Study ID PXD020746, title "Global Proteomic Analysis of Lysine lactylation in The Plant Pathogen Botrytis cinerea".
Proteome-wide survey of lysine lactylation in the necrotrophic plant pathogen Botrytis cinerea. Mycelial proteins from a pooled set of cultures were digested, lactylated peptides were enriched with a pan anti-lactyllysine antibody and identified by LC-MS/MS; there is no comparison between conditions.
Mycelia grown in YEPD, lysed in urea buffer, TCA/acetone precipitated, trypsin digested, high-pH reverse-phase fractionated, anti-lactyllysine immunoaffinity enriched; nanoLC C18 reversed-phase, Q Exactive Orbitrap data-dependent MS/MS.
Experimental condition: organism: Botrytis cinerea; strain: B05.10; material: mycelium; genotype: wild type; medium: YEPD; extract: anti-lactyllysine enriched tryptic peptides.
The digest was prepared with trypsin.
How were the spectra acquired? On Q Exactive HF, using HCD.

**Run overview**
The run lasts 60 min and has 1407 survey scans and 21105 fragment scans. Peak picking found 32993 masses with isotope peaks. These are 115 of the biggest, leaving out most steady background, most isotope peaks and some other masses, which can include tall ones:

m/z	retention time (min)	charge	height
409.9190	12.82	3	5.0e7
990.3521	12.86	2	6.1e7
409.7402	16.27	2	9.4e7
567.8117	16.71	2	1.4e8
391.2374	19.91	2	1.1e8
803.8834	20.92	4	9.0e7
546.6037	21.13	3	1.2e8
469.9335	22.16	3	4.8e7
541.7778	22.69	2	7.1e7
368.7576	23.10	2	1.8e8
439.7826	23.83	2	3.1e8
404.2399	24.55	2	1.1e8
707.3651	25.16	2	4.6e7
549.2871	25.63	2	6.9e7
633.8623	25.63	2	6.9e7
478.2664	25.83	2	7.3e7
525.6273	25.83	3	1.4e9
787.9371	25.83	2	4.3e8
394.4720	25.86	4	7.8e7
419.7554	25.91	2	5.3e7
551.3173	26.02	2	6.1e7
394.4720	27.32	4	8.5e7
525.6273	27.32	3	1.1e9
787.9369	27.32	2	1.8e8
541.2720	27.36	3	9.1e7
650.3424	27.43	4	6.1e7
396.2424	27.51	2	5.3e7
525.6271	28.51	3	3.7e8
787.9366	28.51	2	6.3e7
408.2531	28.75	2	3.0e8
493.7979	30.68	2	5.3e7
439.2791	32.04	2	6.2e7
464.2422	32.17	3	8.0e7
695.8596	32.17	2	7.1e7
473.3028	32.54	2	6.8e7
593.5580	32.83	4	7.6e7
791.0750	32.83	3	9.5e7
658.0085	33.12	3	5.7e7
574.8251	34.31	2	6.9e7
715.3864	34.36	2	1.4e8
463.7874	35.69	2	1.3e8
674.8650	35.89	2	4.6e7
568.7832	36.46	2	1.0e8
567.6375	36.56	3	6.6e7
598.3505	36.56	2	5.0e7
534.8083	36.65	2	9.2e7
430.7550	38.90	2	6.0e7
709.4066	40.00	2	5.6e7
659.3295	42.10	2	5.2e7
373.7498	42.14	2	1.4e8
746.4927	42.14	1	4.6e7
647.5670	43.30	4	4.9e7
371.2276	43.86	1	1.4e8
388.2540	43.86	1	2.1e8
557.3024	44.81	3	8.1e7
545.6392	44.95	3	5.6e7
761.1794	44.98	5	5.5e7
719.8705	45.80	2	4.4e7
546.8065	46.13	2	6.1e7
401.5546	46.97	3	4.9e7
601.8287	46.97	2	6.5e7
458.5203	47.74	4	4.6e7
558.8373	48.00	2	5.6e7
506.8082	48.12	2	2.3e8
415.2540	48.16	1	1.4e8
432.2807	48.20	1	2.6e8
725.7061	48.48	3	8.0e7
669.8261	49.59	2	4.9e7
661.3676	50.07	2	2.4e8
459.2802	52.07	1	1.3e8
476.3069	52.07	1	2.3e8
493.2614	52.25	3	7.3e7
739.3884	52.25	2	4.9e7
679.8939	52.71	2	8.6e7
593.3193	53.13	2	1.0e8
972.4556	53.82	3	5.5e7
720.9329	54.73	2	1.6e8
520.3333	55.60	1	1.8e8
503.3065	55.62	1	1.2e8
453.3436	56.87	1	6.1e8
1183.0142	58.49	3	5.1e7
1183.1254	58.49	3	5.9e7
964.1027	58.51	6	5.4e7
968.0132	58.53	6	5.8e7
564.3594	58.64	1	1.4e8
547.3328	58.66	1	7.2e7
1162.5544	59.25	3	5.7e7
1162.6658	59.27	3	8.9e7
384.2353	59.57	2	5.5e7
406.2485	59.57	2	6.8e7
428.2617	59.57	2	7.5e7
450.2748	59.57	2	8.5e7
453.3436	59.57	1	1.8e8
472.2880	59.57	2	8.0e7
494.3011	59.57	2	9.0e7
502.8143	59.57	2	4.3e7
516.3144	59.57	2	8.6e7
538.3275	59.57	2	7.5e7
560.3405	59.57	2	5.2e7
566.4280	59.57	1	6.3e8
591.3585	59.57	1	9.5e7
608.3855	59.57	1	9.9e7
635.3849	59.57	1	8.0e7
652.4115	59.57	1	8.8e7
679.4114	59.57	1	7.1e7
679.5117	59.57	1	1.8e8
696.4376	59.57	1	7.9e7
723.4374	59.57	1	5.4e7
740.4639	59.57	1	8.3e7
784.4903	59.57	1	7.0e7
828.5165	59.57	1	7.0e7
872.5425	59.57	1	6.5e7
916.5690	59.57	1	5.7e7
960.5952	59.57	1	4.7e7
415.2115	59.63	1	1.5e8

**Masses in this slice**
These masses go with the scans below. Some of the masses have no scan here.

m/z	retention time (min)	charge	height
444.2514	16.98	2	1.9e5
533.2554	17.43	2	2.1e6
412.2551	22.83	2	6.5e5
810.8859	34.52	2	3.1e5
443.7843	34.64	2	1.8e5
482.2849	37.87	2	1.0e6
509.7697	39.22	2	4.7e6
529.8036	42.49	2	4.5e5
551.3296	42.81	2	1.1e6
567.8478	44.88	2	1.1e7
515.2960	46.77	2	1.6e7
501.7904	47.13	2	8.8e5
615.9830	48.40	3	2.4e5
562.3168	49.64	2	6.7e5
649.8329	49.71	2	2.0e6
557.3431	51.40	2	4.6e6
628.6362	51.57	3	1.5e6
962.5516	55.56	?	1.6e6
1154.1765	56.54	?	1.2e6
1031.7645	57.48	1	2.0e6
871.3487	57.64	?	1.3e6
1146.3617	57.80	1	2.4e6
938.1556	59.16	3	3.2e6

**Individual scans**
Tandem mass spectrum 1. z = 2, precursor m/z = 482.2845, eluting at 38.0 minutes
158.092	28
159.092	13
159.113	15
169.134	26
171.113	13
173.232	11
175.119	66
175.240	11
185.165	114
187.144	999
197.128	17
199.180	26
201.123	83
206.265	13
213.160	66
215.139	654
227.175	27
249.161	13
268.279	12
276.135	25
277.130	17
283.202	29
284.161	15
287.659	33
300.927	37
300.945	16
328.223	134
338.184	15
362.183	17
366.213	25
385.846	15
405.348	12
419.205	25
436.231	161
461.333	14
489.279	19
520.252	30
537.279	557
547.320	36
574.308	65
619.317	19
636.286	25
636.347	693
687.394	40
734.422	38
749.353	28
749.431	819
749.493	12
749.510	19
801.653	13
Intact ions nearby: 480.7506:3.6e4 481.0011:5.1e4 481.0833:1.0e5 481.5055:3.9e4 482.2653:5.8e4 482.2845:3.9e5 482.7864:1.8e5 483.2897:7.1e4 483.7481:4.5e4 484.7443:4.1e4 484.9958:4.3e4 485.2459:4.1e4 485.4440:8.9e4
Candidates, best first: {"TLIVTGGFR": "very strong"}
Marked peaks: 158.09: y1-17; 175.12: y1; 185.17: IV-28 internal; 187.14: a2; 197.13: b2-18; 199.18: LI-28 internal; 201.12: VT internal; 213.16: IV internal; 215.14: b2; 227.18: LI internal; 328.22: b3; 362.18: y3-17; 366.21: y7-18^2+; 419.21: y4-17; 436.23: y4; 520.25: y5-17; 537.28: y5; 619.32: y6-17; 636.35: y6; 749.43: y7

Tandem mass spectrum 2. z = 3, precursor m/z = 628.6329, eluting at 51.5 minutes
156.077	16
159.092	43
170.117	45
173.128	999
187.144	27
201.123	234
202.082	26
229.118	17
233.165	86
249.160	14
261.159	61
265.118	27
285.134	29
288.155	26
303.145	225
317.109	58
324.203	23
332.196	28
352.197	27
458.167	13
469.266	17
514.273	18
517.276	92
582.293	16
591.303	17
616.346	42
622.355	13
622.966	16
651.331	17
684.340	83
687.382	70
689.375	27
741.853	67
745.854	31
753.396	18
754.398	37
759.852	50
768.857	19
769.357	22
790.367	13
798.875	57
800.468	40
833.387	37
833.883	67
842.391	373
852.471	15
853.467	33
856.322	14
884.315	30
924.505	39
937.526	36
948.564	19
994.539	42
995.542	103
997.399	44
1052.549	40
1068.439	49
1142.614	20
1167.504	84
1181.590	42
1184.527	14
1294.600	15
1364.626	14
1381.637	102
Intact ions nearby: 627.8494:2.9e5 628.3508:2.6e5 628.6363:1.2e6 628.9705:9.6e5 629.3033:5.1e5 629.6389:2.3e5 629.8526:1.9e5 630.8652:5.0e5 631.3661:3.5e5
Candidates, best first: {"SLSNDWEDHLAVK(+86.04)HF": "strong"}
Marked peaks: 159.09: imm. W; 173.13: a2; 201.12: b2; 202.08: SN internal; 285.13: y2-18; 288.16: b3; 303.15: y2; 317.11: SND internal; 324.20: K(+86.04)H-28 internal; 352.20: K(+86.04)H internal; 469.27: y7^2+; 517.28: y3; 582.29: y9-18^2+; 591.30: y9^2+; 616.35: y4; 622.97: precursor-17^3+; 684.34: y10^2+; 687.38: y5; 741.85: y11^2+; 790.37: y12-17^2+; 798.88: y12^2+; 800.47: y6; 833.39: y13-18^2+; 833.88: y13-17^2+; 842.39: y13^2+; 937.53: y7; 1052.55: y8; 1181.59: y9

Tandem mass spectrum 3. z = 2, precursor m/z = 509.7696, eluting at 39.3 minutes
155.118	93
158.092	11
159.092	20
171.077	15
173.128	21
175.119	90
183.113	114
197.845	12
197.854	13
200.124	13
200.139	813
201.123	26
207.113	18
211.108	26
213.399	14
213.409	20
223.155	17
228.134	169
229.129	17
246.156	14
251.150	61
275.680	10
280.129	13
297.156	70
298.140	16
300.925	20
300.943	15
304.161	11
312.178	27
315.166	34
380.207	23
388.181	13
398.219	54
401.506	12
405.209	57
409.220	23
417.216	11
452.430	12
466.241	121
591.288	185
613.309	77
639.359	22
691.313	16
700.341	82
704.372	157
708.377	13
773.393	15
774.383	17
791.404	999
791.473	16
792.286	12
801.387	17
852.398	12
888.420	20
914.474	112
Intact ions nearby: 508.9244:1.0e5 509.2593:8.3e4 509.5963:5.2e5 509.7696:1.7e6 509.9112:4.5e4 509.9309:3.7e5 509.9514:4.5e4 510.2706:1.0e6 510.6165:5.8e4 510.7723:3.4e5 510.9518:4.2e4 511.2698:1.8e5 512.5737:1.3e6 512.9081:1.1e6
Candidates, best first: {"NISLWTER": "very strong"}
Marked peaks: 158.09: y1-17; 159.09: imm. W; 173.13: IS-28 internal; 175.12: y1; 183.11: IS-18 internal; 200.14: a2; 201.12: IS internal; 211.11: b2-17; 228.13: b2; 297.16: b3-18; 298.14: b3-17; 304.16: y2; 315.17: b3; 388.18: y3-17; 405.21: y3; 591.29: y4; 704.37: y5; 773.39: y6-18; 774.38: y6-17; 791.40: y6

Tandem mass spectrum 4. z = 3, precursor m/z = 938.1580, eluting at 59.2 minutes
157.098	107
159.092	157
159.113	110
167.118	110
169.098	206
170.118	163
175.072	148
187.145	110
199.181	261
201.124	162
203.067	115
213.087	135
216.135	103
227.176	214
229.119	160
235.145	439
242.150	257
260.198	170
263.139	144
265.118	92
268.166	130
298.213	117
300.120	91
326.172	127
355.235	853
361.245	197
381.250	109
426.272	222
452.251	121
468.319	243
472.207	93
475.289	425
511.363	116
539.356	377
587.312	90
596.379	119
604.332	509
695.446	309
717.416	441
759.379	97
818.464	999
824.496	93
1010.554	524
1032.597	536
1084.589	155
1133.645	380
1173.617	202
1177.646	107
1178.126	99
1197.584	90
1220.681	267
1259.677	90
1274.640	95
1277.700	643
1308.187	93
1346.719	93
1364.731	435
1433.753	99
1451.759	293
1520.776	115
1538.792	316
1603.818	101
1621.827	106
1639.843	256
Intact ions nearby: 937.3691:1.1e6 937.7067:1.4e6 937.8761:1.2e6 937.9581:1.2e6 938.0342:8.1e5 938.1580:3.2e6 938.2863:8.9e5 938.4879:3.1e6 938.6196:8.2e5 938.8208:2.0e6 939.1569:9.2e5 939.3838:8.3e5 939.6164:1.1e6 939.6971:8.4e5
Candidates, best first: {"LLQLAGVEDAYTSSSGSTK(+86.04)TLENTLK": "strong"}
Marked peaks: 157.10: GV internal; 175.07: SS internal; 199.18: a2; 201.12: VE-28 internal; 227.18: b2; 229.12: VE internal; 242.15: LQ internal; 260.20: y2; 265.12: YT internal; 355.24: b3; 361.25: y3; 426.27: LQLA internal; 468.32: b4; 475.29: y4; 511.36: a5; 539.36: b5; 596.38: b6; 604.33: y5; 695.45: b7; 717.42: y6; 818.46: y7; 824.50: b8; 1010.55: b10; 1032.60: y8; 1133.65: y9; 1173.62: b11; 1220.68: y10; 1259.68: y11-18; 1277.70: y11; 1346.72: y12-18; 1364.73: y12; 1433.75: y13-18; 1451.76: y13; 1520.78: y14-18; 1538.79: y14; 1621.83: y15-18; 1639.84: y15

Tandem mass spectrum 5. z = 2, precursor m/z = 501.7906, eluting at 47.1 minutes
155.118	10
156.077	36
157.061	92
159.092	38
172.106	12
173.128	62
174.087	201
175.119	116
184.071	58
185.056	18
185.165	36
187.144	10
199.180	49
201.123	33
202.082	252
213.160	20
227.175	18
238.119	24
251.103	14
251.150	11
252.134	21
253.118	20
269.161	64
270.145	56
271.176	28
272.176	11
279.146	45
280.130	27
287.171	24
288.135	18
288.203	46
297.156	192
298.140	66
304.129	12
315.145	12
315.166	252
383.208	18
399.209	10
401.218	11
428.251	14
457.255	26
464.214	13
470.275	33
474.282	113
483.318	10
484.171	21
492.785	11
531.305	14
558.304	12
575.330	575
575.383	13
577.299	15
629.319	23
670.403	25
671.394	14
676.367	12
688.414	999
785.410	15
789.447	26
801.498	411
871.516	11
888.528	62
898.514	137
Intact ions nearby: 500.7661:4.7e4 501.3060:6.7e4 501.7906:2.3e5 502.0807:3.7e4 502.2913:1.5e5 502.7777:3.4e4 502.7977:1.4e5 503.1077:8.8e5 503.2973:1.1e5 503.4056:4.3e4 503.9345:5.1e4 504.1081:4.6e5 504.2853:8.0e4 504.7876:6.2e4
Candidates, best first: {"NSIITWIR": "very strong"}
Marked peaks: 159.09: imm. W; 173.13: SI-28 internal; 174.09: a2; 175.12: y1; 184.07: b2-18; 185.06: b2-17; 199.18: II-28 internal; 201.12: SI internal; 202.08: b2; 227.18: II internal; 271.18: y2-17; 287.17: a3; 288.14: TW internal; 288.20: y2; 297.16: b3-18; 298.14: b3-17; 315.17: b3; 383.21: ITW-18 internal; 401.22: ITW internal; 428.25: b4; 457.26: y3-17; 474.28: y3; 492.79: precursor-18^2+; 558.30: y4-17; 575.33: y4; 670.40: y5-18; 688.41: y5; 801.50: y6; 888.53: y7

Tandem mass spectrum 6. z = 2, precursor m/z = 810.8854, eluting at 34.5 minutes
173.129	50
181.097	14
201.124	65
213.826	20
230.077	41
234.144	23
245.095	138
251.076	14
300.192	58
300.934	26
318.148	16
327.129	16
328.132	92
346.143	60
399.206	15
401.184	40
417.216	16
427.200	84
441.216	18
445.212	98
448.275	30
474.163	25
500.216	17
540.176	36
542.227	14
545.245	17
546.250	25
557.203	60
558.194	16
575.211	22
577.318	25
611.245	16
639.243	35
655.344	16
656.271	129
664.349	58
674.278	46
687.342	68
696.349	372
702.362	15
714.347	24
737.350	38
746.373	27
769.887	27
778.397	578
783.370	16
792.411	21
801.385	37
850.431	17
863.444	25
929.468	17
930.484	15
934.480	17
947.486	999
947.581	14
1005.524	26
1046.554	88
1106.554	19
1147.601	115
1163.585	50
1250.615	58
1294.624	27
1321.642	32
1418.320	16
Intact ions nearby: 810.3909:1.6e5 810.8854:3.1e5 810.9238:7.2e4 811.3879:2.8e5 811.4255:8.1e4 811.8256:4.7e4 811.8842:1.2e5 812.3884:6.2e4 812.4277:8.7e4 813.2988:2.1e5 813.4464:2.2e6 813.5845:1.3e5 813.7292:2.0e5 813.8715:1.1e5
Candidates, best first: {"DNPM(+15.99)TVPLC(+57.02)EK(+86.04)SK": "strong"}
Marked peaks: 173.13: TV-28 internal; 201.12: TV internal; 230.08: b2; 234.14: y2; 245.10: PM(+15.99) internal; 327.13: b3; 328.13: PM(+15.99)T-18 internal; 346.14: PM(+15.99)T internal; 445.21: PM(+15.99)TV internal; 448.28: y3; 474.16: b4; 500.22: PLC(+57.02)E internal; 557.20: b5-18; 575.21: b5; 577.32: y4; 655.34: PM(+15.99)TVPL internal; 656.27: b6-18; 664.35: y11-64^2+; 674.28: b6; 687.34: y11-18^2+; 696.35: y11^2+; 714.35: PLC(+57.02)EK(+86.04) internal; 737.35: y5; 801.39: PLC(+57.02)EK(+86.04)S internal; 850.43: y6; 929.47: y7-18; 947.49: y7; 1046.55: y8; 1147.60: y9

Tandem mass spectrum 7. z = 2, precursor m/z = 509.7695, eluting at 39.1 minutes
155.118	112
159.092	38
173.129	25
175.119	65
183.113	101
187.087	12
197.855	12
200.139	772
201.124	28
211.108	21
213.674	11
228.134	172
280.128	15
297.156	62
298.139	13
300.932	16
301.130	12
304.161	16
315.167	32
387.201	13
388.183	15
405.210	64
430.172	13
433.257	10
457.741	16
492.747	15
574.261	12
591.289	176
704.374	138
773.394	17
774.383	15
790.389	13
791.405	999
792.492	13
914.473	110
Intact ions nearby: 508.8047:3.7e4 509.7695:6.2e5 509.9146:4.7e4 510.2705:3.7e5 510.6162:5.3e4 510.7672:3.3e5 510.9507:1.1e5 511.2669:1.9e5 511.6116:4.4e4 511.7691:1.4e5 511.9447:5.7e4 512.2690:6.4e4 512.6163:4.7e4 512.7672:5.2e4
The same precursor as scan 3 and at about the same time. Recurring here: scan 3's b2, b3, y1, y2, y3, y4, y5 and y6.
Candidates, best first: {"NISLWTER": "very strong"}
Marked peaks: 159.09: imm. W; 173.13: IS-28 internal; 175.12: y1; 183.11: IS-18 internal; 200.14: a2; 201.12: IS internal; 211.11: b2-17; 228.13: b2; 297.16: b3-18; 298.14: b3-17; 304.16: y2; 315.17: b3; 387.20: y3-18; 388.18: y3-17; 405.21: y3; 574.26: y4-17; 591.29: y4; 704.37: y5; 773.39: y6-18; 774.38: y6-17; 791.41: y6

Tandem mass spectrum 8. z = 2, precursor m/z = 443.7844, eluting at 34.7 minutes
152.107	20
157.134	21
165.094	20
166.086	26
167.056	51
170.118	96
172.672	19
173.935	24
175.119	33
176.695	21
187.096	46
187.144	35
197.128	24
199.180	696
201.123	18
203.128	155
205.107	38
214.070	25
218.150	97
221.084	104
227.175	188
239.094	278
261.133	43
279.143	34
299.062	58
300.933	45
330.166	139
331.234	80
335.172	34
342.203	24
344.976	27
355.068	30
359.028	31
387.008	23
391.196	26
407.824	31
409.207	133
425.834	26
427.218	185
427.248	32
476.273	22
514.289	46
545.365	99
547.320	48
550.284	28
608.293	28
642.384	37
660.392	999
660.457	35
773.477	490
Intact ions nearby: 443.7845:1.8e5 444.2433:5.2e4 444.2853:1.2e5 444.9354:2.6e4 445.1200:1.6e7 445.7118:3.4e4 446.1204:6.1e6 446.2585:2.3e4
Candidates, best first: {"LLDK(+86.04)IAK": "strong"}
Marked peaks: 199.18: a2; 201.12: y2-17; 218.15: y2; 227.18: b2; 330.17: DK(+86.04) internal; 331.23: y3; 342.20: b3; 514.29: DK(+86.04)IA internal; 545.37: y4; 642.38: y5-18; 660.39: y5; 773.48: y6

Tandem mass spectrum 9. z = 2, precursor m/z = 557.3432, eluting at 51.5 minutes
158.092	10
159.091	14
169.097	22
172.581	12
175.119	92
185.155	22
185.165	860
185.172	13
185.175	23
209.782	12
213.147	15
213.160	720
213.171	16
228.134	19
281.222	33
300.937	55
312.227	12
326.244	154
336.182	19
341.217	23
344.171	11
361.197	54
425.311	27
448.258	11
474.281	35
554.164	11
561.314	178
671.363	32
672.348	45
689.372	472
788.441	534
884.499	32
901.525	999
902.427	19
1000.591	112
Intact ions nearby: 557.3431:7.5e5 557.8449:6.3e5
Candidates, best first: {"IVIVQSLWR": "very strong"}
Marked peaks: 158.09: y1-17; 159.09: imm. W; 175.12: y1; 185.17: a2; 213.16: b2; 228.13: VQ internal; 312.23: VIV internal; 326.24: b3; 336.18: y5-18^2+; 341.22: IVQ internal; 344.17: y2-17; 361.20: y2; 425.31: b4; 474.28: y3; 561.31: y4; 671.36: y5-18; 672.35: y5-17; 689.37: y5; 788.44: y6; 884.50: y7-17; 901.53: y7; 1000.59: y8

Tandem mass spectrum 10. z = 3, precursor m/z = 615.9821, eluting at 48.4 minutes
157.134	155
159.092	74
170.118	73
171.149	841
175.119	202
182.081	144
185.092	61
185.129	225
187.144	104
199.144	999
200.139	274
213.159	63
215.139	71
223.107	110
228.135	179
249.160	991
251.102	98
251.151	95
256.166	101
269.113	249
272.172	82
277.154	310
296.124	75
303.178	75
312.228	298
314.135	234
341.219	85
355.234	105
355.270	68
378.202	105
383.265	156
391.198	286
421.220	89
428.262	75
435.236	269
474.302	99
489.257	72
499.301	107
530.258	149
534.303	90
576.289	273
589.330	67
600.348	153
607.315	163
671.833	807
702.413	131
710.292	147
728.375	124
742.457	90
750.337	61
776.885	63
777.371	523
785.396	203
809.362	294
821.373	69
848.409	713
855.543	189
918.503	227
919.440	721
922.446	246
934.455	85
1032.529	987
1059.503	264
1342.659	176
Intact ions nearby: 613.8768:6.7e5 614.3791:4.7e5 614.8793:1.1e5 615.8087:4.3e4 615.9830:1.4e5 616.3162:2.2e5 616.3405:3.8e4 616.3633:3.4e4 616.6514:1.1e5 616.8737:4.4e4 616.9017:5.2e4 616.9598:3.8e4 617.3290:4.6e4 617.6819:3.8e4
Candidates, best first: {"YLNLPSVHLVC(+57.02)DYPR": "very strong"}
Marked peaks: 175.12: y1; 249.16: a2; 272.17: y2; 277.15: b2; 341.22: LNL internal; 391.20: b3; 421.22: PSVH internal; 435.24: y3; 530.26: y8^2+; 534.30: PSVHL internal; 671.83: y11^2+; 710.29: y5; 728.38: y12^2+; 776.89: y13-17^2+; 785.40: y13^2+; 809.36: y6; 922.45: y7; 1059.50: y8; 1342.66: y11

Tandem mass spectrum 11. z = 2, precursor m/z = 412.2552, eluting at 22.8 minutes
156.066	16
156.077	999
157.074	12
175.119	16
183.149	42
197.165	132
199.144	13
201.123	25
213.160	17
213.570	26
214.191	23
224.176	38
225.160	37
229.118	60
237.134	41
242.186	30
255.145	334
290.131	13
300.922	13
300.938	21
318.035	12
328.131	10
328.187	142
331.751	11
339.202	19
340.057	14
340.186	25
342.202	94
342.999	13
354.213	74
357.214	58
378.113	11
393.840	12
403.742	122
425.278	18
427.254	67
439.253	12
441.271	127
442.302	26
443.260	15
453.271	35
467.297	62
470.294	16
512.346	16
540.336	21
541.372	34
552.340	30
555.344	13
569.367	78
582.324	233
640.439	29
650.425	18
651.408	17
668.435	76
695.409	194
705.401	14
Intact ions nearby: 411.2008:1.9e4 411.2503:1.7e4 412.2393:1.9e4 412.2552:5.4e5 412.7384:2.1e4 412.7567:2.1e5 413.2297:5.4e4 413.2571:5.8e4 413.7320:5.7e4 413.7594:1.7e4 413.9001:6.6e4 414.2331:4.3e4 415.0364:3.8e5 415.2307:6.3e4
Candidates, best first: {"KLDIVVH": "very strong"}
Marked peaks: 156.08: y1; 199.14: VV internal; 201.12: LD-28 internal; 213.16: IV internal; 214.19: a2; 224.18: b2-18; 225.16: b2-17; 229.12: LD internal; 237.13: y2-18; 242.19: b2; 255.15: y2; 328.19: DIV internal; 339.20: b3-18; 340.19: b3-17; 342.20: LDI internal; 354.21: y3; 357.21: b3; 403.74: precursor-17^2+; 427.25: DIVV internal; 441.27: LDIV internal; 442.30: a4; 453.27: b4-17; 467.30: y4; 470.29: b4; 541.37: a5; 552.34: b5-17; 569.37: b5; 582.32: y5; 640.44: a6; 650.43: b6-18; 651.41: b6-17; 668.44: b6; 695.41: y6

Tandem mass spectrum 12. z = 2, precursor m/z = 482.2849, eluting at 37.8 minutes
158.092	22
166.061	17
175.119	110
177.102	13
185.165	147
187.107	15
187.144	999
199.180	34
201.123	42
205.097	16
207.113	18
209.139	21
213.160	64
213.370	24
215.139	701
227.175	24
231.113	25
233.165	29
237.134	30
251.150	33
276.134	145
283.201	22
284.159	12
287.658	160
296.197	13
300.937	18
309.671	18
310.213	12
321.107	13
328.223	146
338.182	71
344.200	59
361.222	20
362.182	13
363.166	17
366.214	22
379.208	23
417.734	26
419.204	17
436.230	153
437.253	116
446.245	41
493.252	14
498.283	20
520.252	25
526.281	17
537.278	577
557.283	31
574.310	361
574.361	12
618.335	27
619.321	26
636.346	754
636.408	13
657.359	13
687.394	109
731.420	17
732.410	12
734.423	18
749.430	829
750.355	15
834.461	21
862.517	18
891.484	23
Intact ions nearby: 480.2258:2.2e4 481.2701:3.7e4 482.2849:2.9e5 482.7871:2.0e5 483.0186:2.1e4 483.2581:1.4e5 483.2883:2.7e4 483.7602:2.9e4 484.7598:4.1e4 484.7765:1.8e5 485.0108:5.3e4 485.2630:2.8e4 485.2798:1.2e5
Same precursor as scan 1 and at about the same time. Shared peaks include that scan's b2, b3, y1, y4, y5, y6 and y7.
Candidates, best first: {"TLIVTGGFR": "very strong"}
Marked peaks: 158.09: y1-17; 175.12: y1; 177.10: GF-28 internal; 185.17: IV-28 internal; 187.14: a2; 199.18: LI-28 internal; 201.12: VT internal; 205.10: GF internal; 213.16: IV internal; 215.14: b2; 227.18: LI internal; 309.67: y6-18^2+; 310.21: b3-18; 328.22: b3; 362.18: y3-17; 363.17: TGGF internal; 366.21: y7-18^2+; 379.21: y3; 419.20: y4-17; 436.23: y4; 520.25: y5-17; 537.28: y5; 618.34: y6-18; 619.32: y6-17; 636.35: y6; 731.42: y7-18; 732.41: y7-17; 749.43: y7; 862.52: y8

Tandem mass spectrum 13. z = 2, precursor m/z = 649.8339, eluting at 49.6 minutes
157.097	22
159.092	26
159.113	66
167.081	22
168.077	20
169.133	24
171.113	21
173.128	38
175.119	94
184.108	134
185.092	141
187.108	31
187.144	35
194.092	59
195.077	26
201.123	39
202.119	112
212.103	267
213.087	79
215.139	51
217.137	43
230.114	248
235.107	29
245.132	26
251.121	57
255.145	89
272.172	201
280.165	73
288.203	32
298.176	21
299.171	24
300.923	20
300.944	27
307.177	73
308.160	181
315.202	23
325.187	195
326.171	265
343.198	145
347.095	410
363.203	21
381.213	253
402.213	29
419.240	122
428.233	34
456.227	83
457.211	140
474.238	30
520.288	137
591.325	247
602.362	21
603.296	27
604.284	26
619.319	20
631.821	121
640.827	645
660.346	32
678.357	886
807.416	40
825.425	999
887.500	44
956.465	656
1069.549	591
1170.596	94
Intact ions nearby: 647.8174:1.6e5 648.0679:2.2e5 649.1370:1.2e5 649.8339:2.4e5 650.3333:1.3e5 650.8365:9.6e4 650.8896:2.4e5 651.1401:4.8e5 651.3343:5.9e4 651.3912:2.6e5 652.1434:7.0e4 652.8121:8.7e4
Candidates, best first: {"QTLMFSATFPR": "very strong"}
Marked peaks: 175.12: y1; 187.14: TL-28 internal; 202.12: a2; 212.10: b2-18; 213.09: b2-17; 215.14: TL internal; 217.14: LM-28 internal; 230.11: b2; 235.11: FS internal; 245.13: LM internal; 255.15: y2-17; 272.17: y2; 315.20: a3; 325.19: b3-18; 326.17: b3-17; 343.20: b3; 402.21: y3-17; 419.24: y3; 456.23: b4-18; 457.21: b4-17; 474.24: b4; 520.29: y4; 591.33: y5; 603.30: b5-18; 604.28: b5-17; 640.83: precursor-18^2+; 660.35: y6-18; 678.36: y6; 807.42: y7-18; 825.43: y7; 956.47: y8; 1069.55: y9; 1170.60: y10

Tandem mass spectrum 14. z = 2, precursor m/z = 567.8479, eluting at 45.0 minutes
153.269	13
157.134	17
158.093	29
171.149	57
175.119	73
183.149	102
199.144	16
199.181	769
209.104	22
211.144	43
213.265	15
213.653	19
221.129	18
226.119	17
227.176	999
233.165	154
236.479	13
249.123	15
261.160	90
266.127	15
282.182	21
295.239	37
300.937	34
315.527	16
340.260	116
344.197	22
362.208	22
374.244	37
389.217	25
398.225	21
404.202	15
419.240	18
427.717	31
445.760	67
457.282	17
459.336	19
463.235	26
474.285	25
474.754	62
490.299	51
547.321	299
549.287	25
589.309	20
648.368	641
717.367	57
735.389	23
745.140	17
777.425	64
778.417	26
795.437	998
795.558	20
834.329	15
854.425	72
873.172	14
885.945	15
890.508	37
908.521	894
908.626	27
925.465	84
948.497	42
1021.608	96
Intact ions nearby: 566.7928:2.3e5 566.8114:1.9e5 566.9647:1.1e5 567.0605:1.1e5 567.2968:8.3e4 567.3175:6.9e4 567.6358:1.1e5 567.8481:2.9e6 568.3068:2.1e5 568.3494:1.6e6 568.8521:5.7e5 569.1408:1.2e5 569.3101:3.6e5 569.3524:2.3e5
Candidates, best first: {"ILIFTGTK(+86.04)R": "strong"}
Marked peaks: 158.09: y1-17; 175.12: y1; 199.18: a2; 221.13: FT-28 internal; 227.18: b2; 233.17: IF-28 internal; 249.12: FT internal; 261.16: IF internal; 340.26: b3; 344.20: IFT-18 internal; 362.21: IFT internal; 374.24: LIF internal; 389.22: y6-18^2+; 398.23: y6^2+; 445.76: y7-18^2+; 490.30: y3; 547.32: y4; 648.37: y5; 777.43: y6-18; 778.42: y6-17; 795.44: y6; 890.51: y7-18; 908.52: y7; 1021.61: y8

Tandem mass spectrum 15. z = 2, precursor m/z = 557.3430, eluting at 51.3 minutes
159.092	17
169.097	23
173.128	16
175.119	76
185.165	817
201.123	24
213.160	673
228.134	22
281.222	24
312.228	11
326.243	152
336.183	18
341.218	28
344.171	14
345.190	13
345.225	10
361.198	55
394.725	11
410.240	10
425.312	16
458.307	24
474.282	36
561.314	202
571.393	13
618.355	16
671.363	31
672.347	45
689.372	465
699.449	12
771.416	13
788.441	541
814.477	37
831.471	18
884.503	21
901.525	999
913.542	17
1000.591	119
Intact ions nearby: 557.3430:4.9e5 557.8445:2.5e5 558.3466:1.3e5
Same precursor as scan 9 and at about the same time. Recurring here: scan 9's y1, y2, y3, y4, y5, y6, y7 and y8.
Candidates, best first: {"IVIVQSLWR": "very strong"}
Marked peaks: 159.09: imm. W; 173.13: SL-28 internal; 175.12: y1; 185.17: a2; 201.12: SL internal; 213.16: b2; 228.13: VQ internal; 312.23: VIV internal; 326.24: b3; 336.18: y5-18^2+; 341.22: IVQ internal; 344.17: y2-17; 345.19: y5^2+; 361.20: y2; 394.73: y6^2+; 425.31: b4; 474.28: y3; 561.31: y4; 671.36: y5-18; 672.35: y5-17; 689.37: y5; 771.42: y6-17; 788.44: y6; 884.50: y7-17; 901.53: y7; 1000.59: y8

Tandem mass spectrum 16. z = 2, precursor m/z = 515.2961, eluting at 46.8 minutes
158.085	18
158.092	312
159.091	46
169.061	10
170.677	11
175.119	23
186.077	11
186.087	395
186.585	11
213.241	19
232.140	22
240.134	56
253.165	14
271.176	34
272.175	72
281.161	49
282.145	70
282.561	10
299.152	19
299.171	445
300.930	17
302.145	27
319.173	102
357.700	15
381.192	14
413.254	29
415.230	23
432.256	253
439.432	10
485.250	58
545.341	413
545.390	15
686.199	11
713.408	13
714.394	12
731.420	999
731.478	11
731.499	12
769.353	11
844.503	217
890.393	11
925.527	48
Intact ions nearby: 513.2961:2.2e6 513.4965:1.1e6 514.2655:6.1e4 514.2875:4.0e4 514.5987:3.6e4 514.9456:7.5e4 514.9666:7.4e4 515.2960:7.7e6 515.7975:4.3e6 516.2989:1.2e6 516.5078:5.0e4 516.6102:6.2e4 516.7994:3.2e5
Candidates, best first: {"NAIWIISGR": "very strong"}
Marked peaks: 158.09: a2; 159.09: imm. W; 169.06: b2-17; 175.12: y1; 186.09: b2; 232.14: y2; 271.18: a3; 281.16: b3-18; 282.15: b3-17; 299.17: b3; 302.15: y3-17; 319.17: y3; 357.70: y6-17^2+; 413.25: IWI internal; 415.23: y4-17; 432.26: y4; 485.25: b4; 545.34: y5; 713.41: y6-18; 714.39: y6-17; 731.42: y6; 844.50: y7

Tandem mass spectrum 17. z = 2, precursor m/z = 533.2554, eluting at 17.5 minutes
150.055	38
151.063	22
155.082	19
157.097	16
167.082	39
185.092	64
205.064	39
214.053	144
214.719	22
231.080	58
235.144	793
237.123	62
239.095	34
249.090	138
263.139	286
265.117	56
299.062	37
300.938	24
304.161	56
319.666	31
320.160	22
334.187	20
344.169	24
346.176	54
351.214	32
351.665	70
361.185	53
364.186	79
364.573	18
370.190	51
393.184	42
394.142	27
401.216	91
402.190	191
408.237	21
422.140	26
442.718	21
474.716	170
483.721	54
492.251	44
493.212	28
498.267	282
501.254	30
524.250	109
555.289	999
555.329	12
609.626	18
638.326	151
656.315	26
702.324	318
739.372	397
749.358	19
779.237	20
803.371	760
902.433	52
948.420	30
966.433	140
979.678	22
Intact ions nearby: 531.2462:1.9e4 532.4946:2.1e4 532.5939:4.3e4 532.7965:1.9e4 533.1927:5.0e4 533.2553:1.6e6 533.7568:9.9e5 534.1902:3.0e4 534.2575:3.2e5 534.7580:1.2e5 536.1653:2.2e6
Candidates, best first: {"VYTM(+15.99)GPPRE": "very strong"}
Marked peaks: 155.08: GP internal; 205.06: M(+15.99)G internal; 231.08: TM(+15.99)-18 internal; 235.14: a2; 237.12: YT-28 internal; 249.09: TM(+15.99) internal; 263.14: b2; 265.12: YT internal; 304.16: y2; 319.67: y6-64^2+; 346.18: b3-18; 351.21: PPR internal; 351.67: y6^2+; 364.19: b3; 370.19: y7-64^2+; 393.18: y7-18^2+; 401.22: y3; 402.19: y7^2+; 408.24: GPPR internal; 474.72: y8-18^2+; 483.72: y8^2+; 493.21: b4-18; 498.27: y4; 501.25: precursor-64^2+; 524.25: precursor-18^2+; 555.29: y5; 638.33: y6-64; 702.32: y6; 739.37: y7-64; 803.37: y7; 902.43: y8-64; 948.42: y8-18; 966.43: y8

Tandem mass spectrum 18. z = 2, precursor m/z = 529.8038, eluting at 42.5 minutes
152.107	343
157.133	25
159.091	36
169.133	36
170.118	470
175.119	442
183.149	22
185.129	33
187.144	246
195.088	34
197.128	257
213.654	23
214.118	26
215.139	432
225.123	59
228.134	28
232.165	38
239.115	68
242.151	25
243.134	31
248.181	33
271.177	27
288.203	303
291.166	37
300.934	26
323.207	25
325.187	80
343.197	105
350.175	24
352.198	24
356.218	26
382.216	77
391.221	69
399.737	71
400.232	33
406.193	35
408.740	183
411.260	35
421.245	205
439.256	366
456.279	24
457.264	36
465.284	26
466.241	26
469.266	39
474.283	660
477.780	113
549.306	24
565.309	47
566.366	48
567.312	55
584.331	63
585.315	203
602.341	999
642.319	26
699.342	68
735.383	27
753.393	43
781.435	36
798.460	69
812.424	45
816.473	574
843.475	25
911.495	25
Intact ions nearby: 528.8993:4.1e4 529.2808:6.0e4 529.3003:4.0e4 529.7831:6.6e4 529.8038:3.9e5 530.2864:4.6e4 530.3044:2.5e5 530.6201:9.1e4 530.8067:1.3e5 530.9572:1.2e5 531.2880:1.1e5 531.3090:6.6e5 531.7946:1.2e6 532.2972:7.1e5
Candidates, best first: {"EIK(+86.04)QWLR": "strong"}
Marked peaks: 159.09: imm. W; 175.12: y1; 215.14: a2; 225.12: b2-18; 243.13: b2; 271.18: y2-17; 288.20: y2; 343.20: K(+86.04)Q internal; 400.23: y5-17^2+; 408.74: y5^2+; 439.26: b3-18; 456.28: IK(+86.04)Q internal; 457.26: b3; 465.28: y6^2+; 474.28: y3; 567.31: b4-18; 584.33: y4-18; 602.34: y4; 753.39: b5-18; 816.47: y5

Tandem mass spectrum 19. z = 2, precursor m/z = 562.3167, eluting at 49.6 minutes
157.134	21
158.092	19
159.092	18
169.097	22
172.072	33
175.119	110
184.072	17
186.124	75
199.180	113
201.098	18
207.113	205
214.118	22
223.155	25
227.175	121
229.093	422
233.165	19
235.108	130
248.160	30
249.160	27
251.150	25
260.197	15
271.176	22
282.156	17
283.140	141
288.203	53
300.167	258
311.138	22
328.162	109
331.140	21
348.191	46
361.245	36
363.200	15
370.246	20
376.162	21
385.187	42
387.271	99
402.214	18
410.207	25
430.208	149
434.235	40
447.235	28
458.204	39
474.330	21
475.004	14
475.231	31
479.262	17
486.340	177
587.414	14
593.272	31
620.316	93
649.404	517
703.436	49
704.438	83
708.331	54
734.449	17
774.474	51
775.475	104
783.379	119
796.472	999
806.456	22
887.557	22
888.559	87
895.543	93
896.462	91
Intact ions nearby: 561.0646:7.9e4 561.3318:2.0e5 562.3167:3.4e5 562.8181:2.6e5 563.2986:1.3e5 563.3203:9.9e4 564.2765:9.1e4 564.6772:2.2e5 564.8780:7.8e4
Candidates, best first: {"GGNVFYVVLR": "very strong"}
Marked peaks: 158.09: y1-17; 172.07: GN internal; 175.12: y1; 186.12: NV-28 internal; 201.10: a3; 214.12: NV internal; 229.09: b3; 271.18: y2-17; 288.20: y2; 300.17: a4; 311.14: b4-17; 328.16: b4; 370.25: y3-17; 387.27: y3; 410.21: VFY internal; 447.24: a5; 458.20: b5-17; 475.23: b5; 486.34: y4; 649.40: y5; 796.47: y6; 895.54: y7

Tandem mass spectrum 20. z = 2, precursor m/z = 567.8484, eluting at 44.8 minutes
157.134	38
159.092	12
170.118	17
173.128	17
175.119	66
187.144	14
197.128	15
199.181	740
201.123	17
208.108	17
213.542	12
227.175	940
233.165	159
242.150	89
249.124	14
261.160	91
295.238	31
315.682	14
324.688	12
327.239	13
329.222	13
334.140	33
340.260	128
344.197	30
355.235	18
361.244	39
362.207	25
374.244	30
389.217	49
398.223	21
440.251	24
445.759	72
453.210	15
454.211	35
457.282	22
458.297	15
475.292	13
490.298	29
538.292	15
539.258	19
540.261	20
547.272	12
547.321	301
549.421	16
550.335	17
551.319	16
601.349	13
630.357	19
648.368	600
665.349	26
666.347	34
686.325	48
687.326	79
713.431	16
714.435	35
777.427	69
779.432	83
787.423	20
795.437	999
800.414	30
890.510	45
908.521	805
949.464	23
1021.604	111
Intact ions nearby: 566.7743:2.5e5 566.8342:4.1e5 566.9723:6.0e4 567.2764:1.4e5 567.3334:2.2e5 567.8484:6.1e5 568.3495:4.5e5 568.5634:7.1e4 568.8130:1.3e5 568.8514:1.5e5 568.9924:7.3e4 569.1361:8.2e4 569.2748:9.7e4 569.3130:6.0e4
Same precursor as scan 14 and at about the same time. Recurring here: scan 14's y1, y3, y4, y5, y6, y6^2+, y7 and y8.
Candidates, best first: {"ILIFTGTK(+86.04)R": "strong"}
Marked peaks: 175.12: y1; 199.18: a2; 227.18: b2; 233.17: IF-28 internal; 249.12: FT internal; 261.16: IF internal; 315.68: y5-18^2+; 324.69: y5^2+; 340.26: b3; 344.20: IFT-18 internal; 362.21: IFT internal; 374.24: LIF internal; 389.22: y6-18^2+; 398.22: y6^2+; 445.76: y7-18^2+; 475.29: LIFT internal; 490.30: y3; 547.32: y4; 630.36: y5-18; 648.37: y5; 777.43: y6-18; 795.44: y6; 890.51: y7-18; 908.52: y7; 1021.60: y8

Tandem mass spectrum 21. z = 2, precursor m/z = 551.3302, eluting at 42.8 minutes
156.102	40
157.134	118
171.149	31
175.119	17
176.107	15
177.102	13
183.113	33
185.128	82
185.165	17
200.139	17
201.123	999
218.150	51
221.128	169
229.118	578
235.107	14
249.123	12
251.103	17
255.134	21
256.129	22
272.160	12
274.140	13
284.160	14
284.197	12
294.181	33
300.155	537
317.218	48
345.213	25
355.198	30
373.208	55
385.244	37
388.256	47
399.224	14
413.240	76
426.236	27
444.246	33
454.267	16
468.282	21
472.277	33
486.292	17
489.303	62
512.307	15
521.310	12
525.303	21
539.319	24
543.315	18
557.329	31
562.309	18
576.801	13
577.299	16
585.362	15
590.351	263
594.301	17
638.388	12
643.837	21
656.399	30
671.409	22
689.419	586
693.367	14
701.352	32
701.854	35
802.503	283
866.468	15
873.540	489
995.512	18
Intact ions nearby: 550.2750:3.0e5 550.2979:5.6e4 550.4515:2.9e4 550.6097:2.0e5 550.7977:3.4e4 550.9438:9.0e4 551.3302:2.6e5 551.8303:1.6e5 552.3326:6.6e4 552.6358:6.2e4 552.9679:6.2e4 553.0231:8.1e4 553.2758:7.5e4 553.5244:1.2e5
Candidates, best first: {"DIAIVTTAVAK": "very strong"}
Marked peaks: 157.13: IA-28 internal; 185.13: IA internal; 200.14: y2-18; 201.12: a2; 218.15: y2; 229.12: b2; 256.13: TTA-18 internal; 272.16: a3; 274.14: TTA internal; 284.20: AIV internal; 300.16: b3; 317.22: y3; 345.21: y7^2+; 373.21: VTTA internal; 385.24: a4; 388.26: y4; 413.24: b4; 472.28: y5-17; 489.30: y5; 512.31: b5; 590.35: y6; 671.41: y7-18; 689.42: y7; 802.50: y8; 873.54: y9

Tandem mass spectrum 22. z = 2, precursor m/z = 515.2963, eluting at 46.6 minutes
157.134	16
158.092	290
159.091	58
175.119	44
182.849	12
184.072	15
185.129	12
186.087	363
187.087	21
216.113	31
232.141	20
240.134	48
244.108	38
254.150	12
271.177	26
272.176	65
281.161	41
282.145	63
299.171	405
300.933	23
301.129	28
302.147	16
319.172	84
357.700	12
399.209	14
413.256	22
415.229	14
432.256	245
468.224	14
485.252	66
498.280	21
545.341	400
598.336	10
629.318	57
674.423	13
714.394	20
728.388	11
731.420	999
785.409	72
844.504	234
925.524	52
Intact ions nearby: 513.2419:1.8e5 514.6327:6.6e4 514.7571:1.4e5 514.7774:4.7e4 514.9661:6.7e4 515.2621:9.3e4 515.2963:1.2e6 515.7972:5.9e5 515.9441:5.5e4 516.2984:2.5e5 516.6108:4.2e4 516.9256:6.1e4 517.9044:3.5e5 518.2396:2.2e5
Same precursor as scan 16 and at about the same time. Shared peaks include that scan's b4, y1, y2, y3, y4, y5, y6 and y7.
Candidates, best first: {"NAIWIISGR": "very strong"}
Marked peaks: 157.13: AI-28 internal; 158.09: a2; 159.09: imm. W; 175.12: y1; 185.13: AI internal; 186.09: b2; 232.14: y2; 271.18: a3; 281.16: b3-18; 282.15: b3-17; 299.17: b3; 302.15: y3-17; 319.17: y3; 357.70: y6-17^2+; 413.26: IWI internal; 415.23: y4-17; 432.26: y4; 468.22: b4-17; 485.25: b4; 545.34: y5; 598.34: b5; 714.39: y6-17; 731.42: y6; 844.50: y7

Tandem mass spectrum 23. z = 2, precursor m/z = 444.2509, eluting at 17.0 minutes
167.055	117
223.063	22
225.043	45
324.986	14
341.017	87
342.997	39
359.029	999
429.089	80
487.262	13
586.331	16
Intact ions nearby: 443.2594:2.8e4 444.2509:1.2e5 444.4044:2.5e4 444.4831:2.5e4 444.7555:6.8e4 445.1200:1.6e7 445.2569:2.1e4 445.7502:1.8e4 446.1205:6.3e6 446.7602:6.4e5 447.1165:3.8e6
Candidates, best first: {"TSIVSQPR": "strong"}
Marked peaks: 487.26: y4; 586.33: y5

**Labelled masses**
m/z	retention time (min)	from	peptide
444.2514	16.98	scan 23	TSIVSQPR
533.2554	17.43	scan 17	VYTM(+15.99)GPPRE
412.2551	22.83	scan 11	KLDIVVH
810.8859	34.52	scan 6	DNPM(+15.99)TVPLC(+57.02)EK(+86.04)SK
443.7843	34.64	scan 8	LLDK(+86.04)IAK
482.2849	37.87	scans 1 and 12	TLIVTGGFR
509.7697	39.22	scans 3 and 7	NISLWTER
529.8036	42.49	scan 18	EIK(+86.04)QWLR
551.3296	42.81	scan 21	DIAIVTTAVAK
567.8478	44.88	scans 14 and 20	ILIFTGTK(+86.04)R
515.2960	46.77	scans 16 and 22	NAIWIISGR
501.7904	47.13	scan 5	NSIITWIR
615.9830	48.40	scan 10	YLNLPSVHLVC(+57.02)DYPR
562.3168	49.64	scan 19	GGNVFYVVLR
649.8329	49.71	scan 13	QTLMFSATFPR
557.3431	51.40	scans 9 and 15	IVIVQSLWR
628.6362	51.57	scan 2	SLSNDWEDHLAVK(+86.04)HF
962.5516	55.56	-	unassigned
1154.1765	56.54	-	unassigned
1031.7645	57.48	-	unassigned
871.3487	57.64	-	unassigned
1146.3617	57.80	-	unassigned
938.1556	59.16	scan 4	LLQLAGVEDAYTSSSGSTK(+86.04)TLENTLK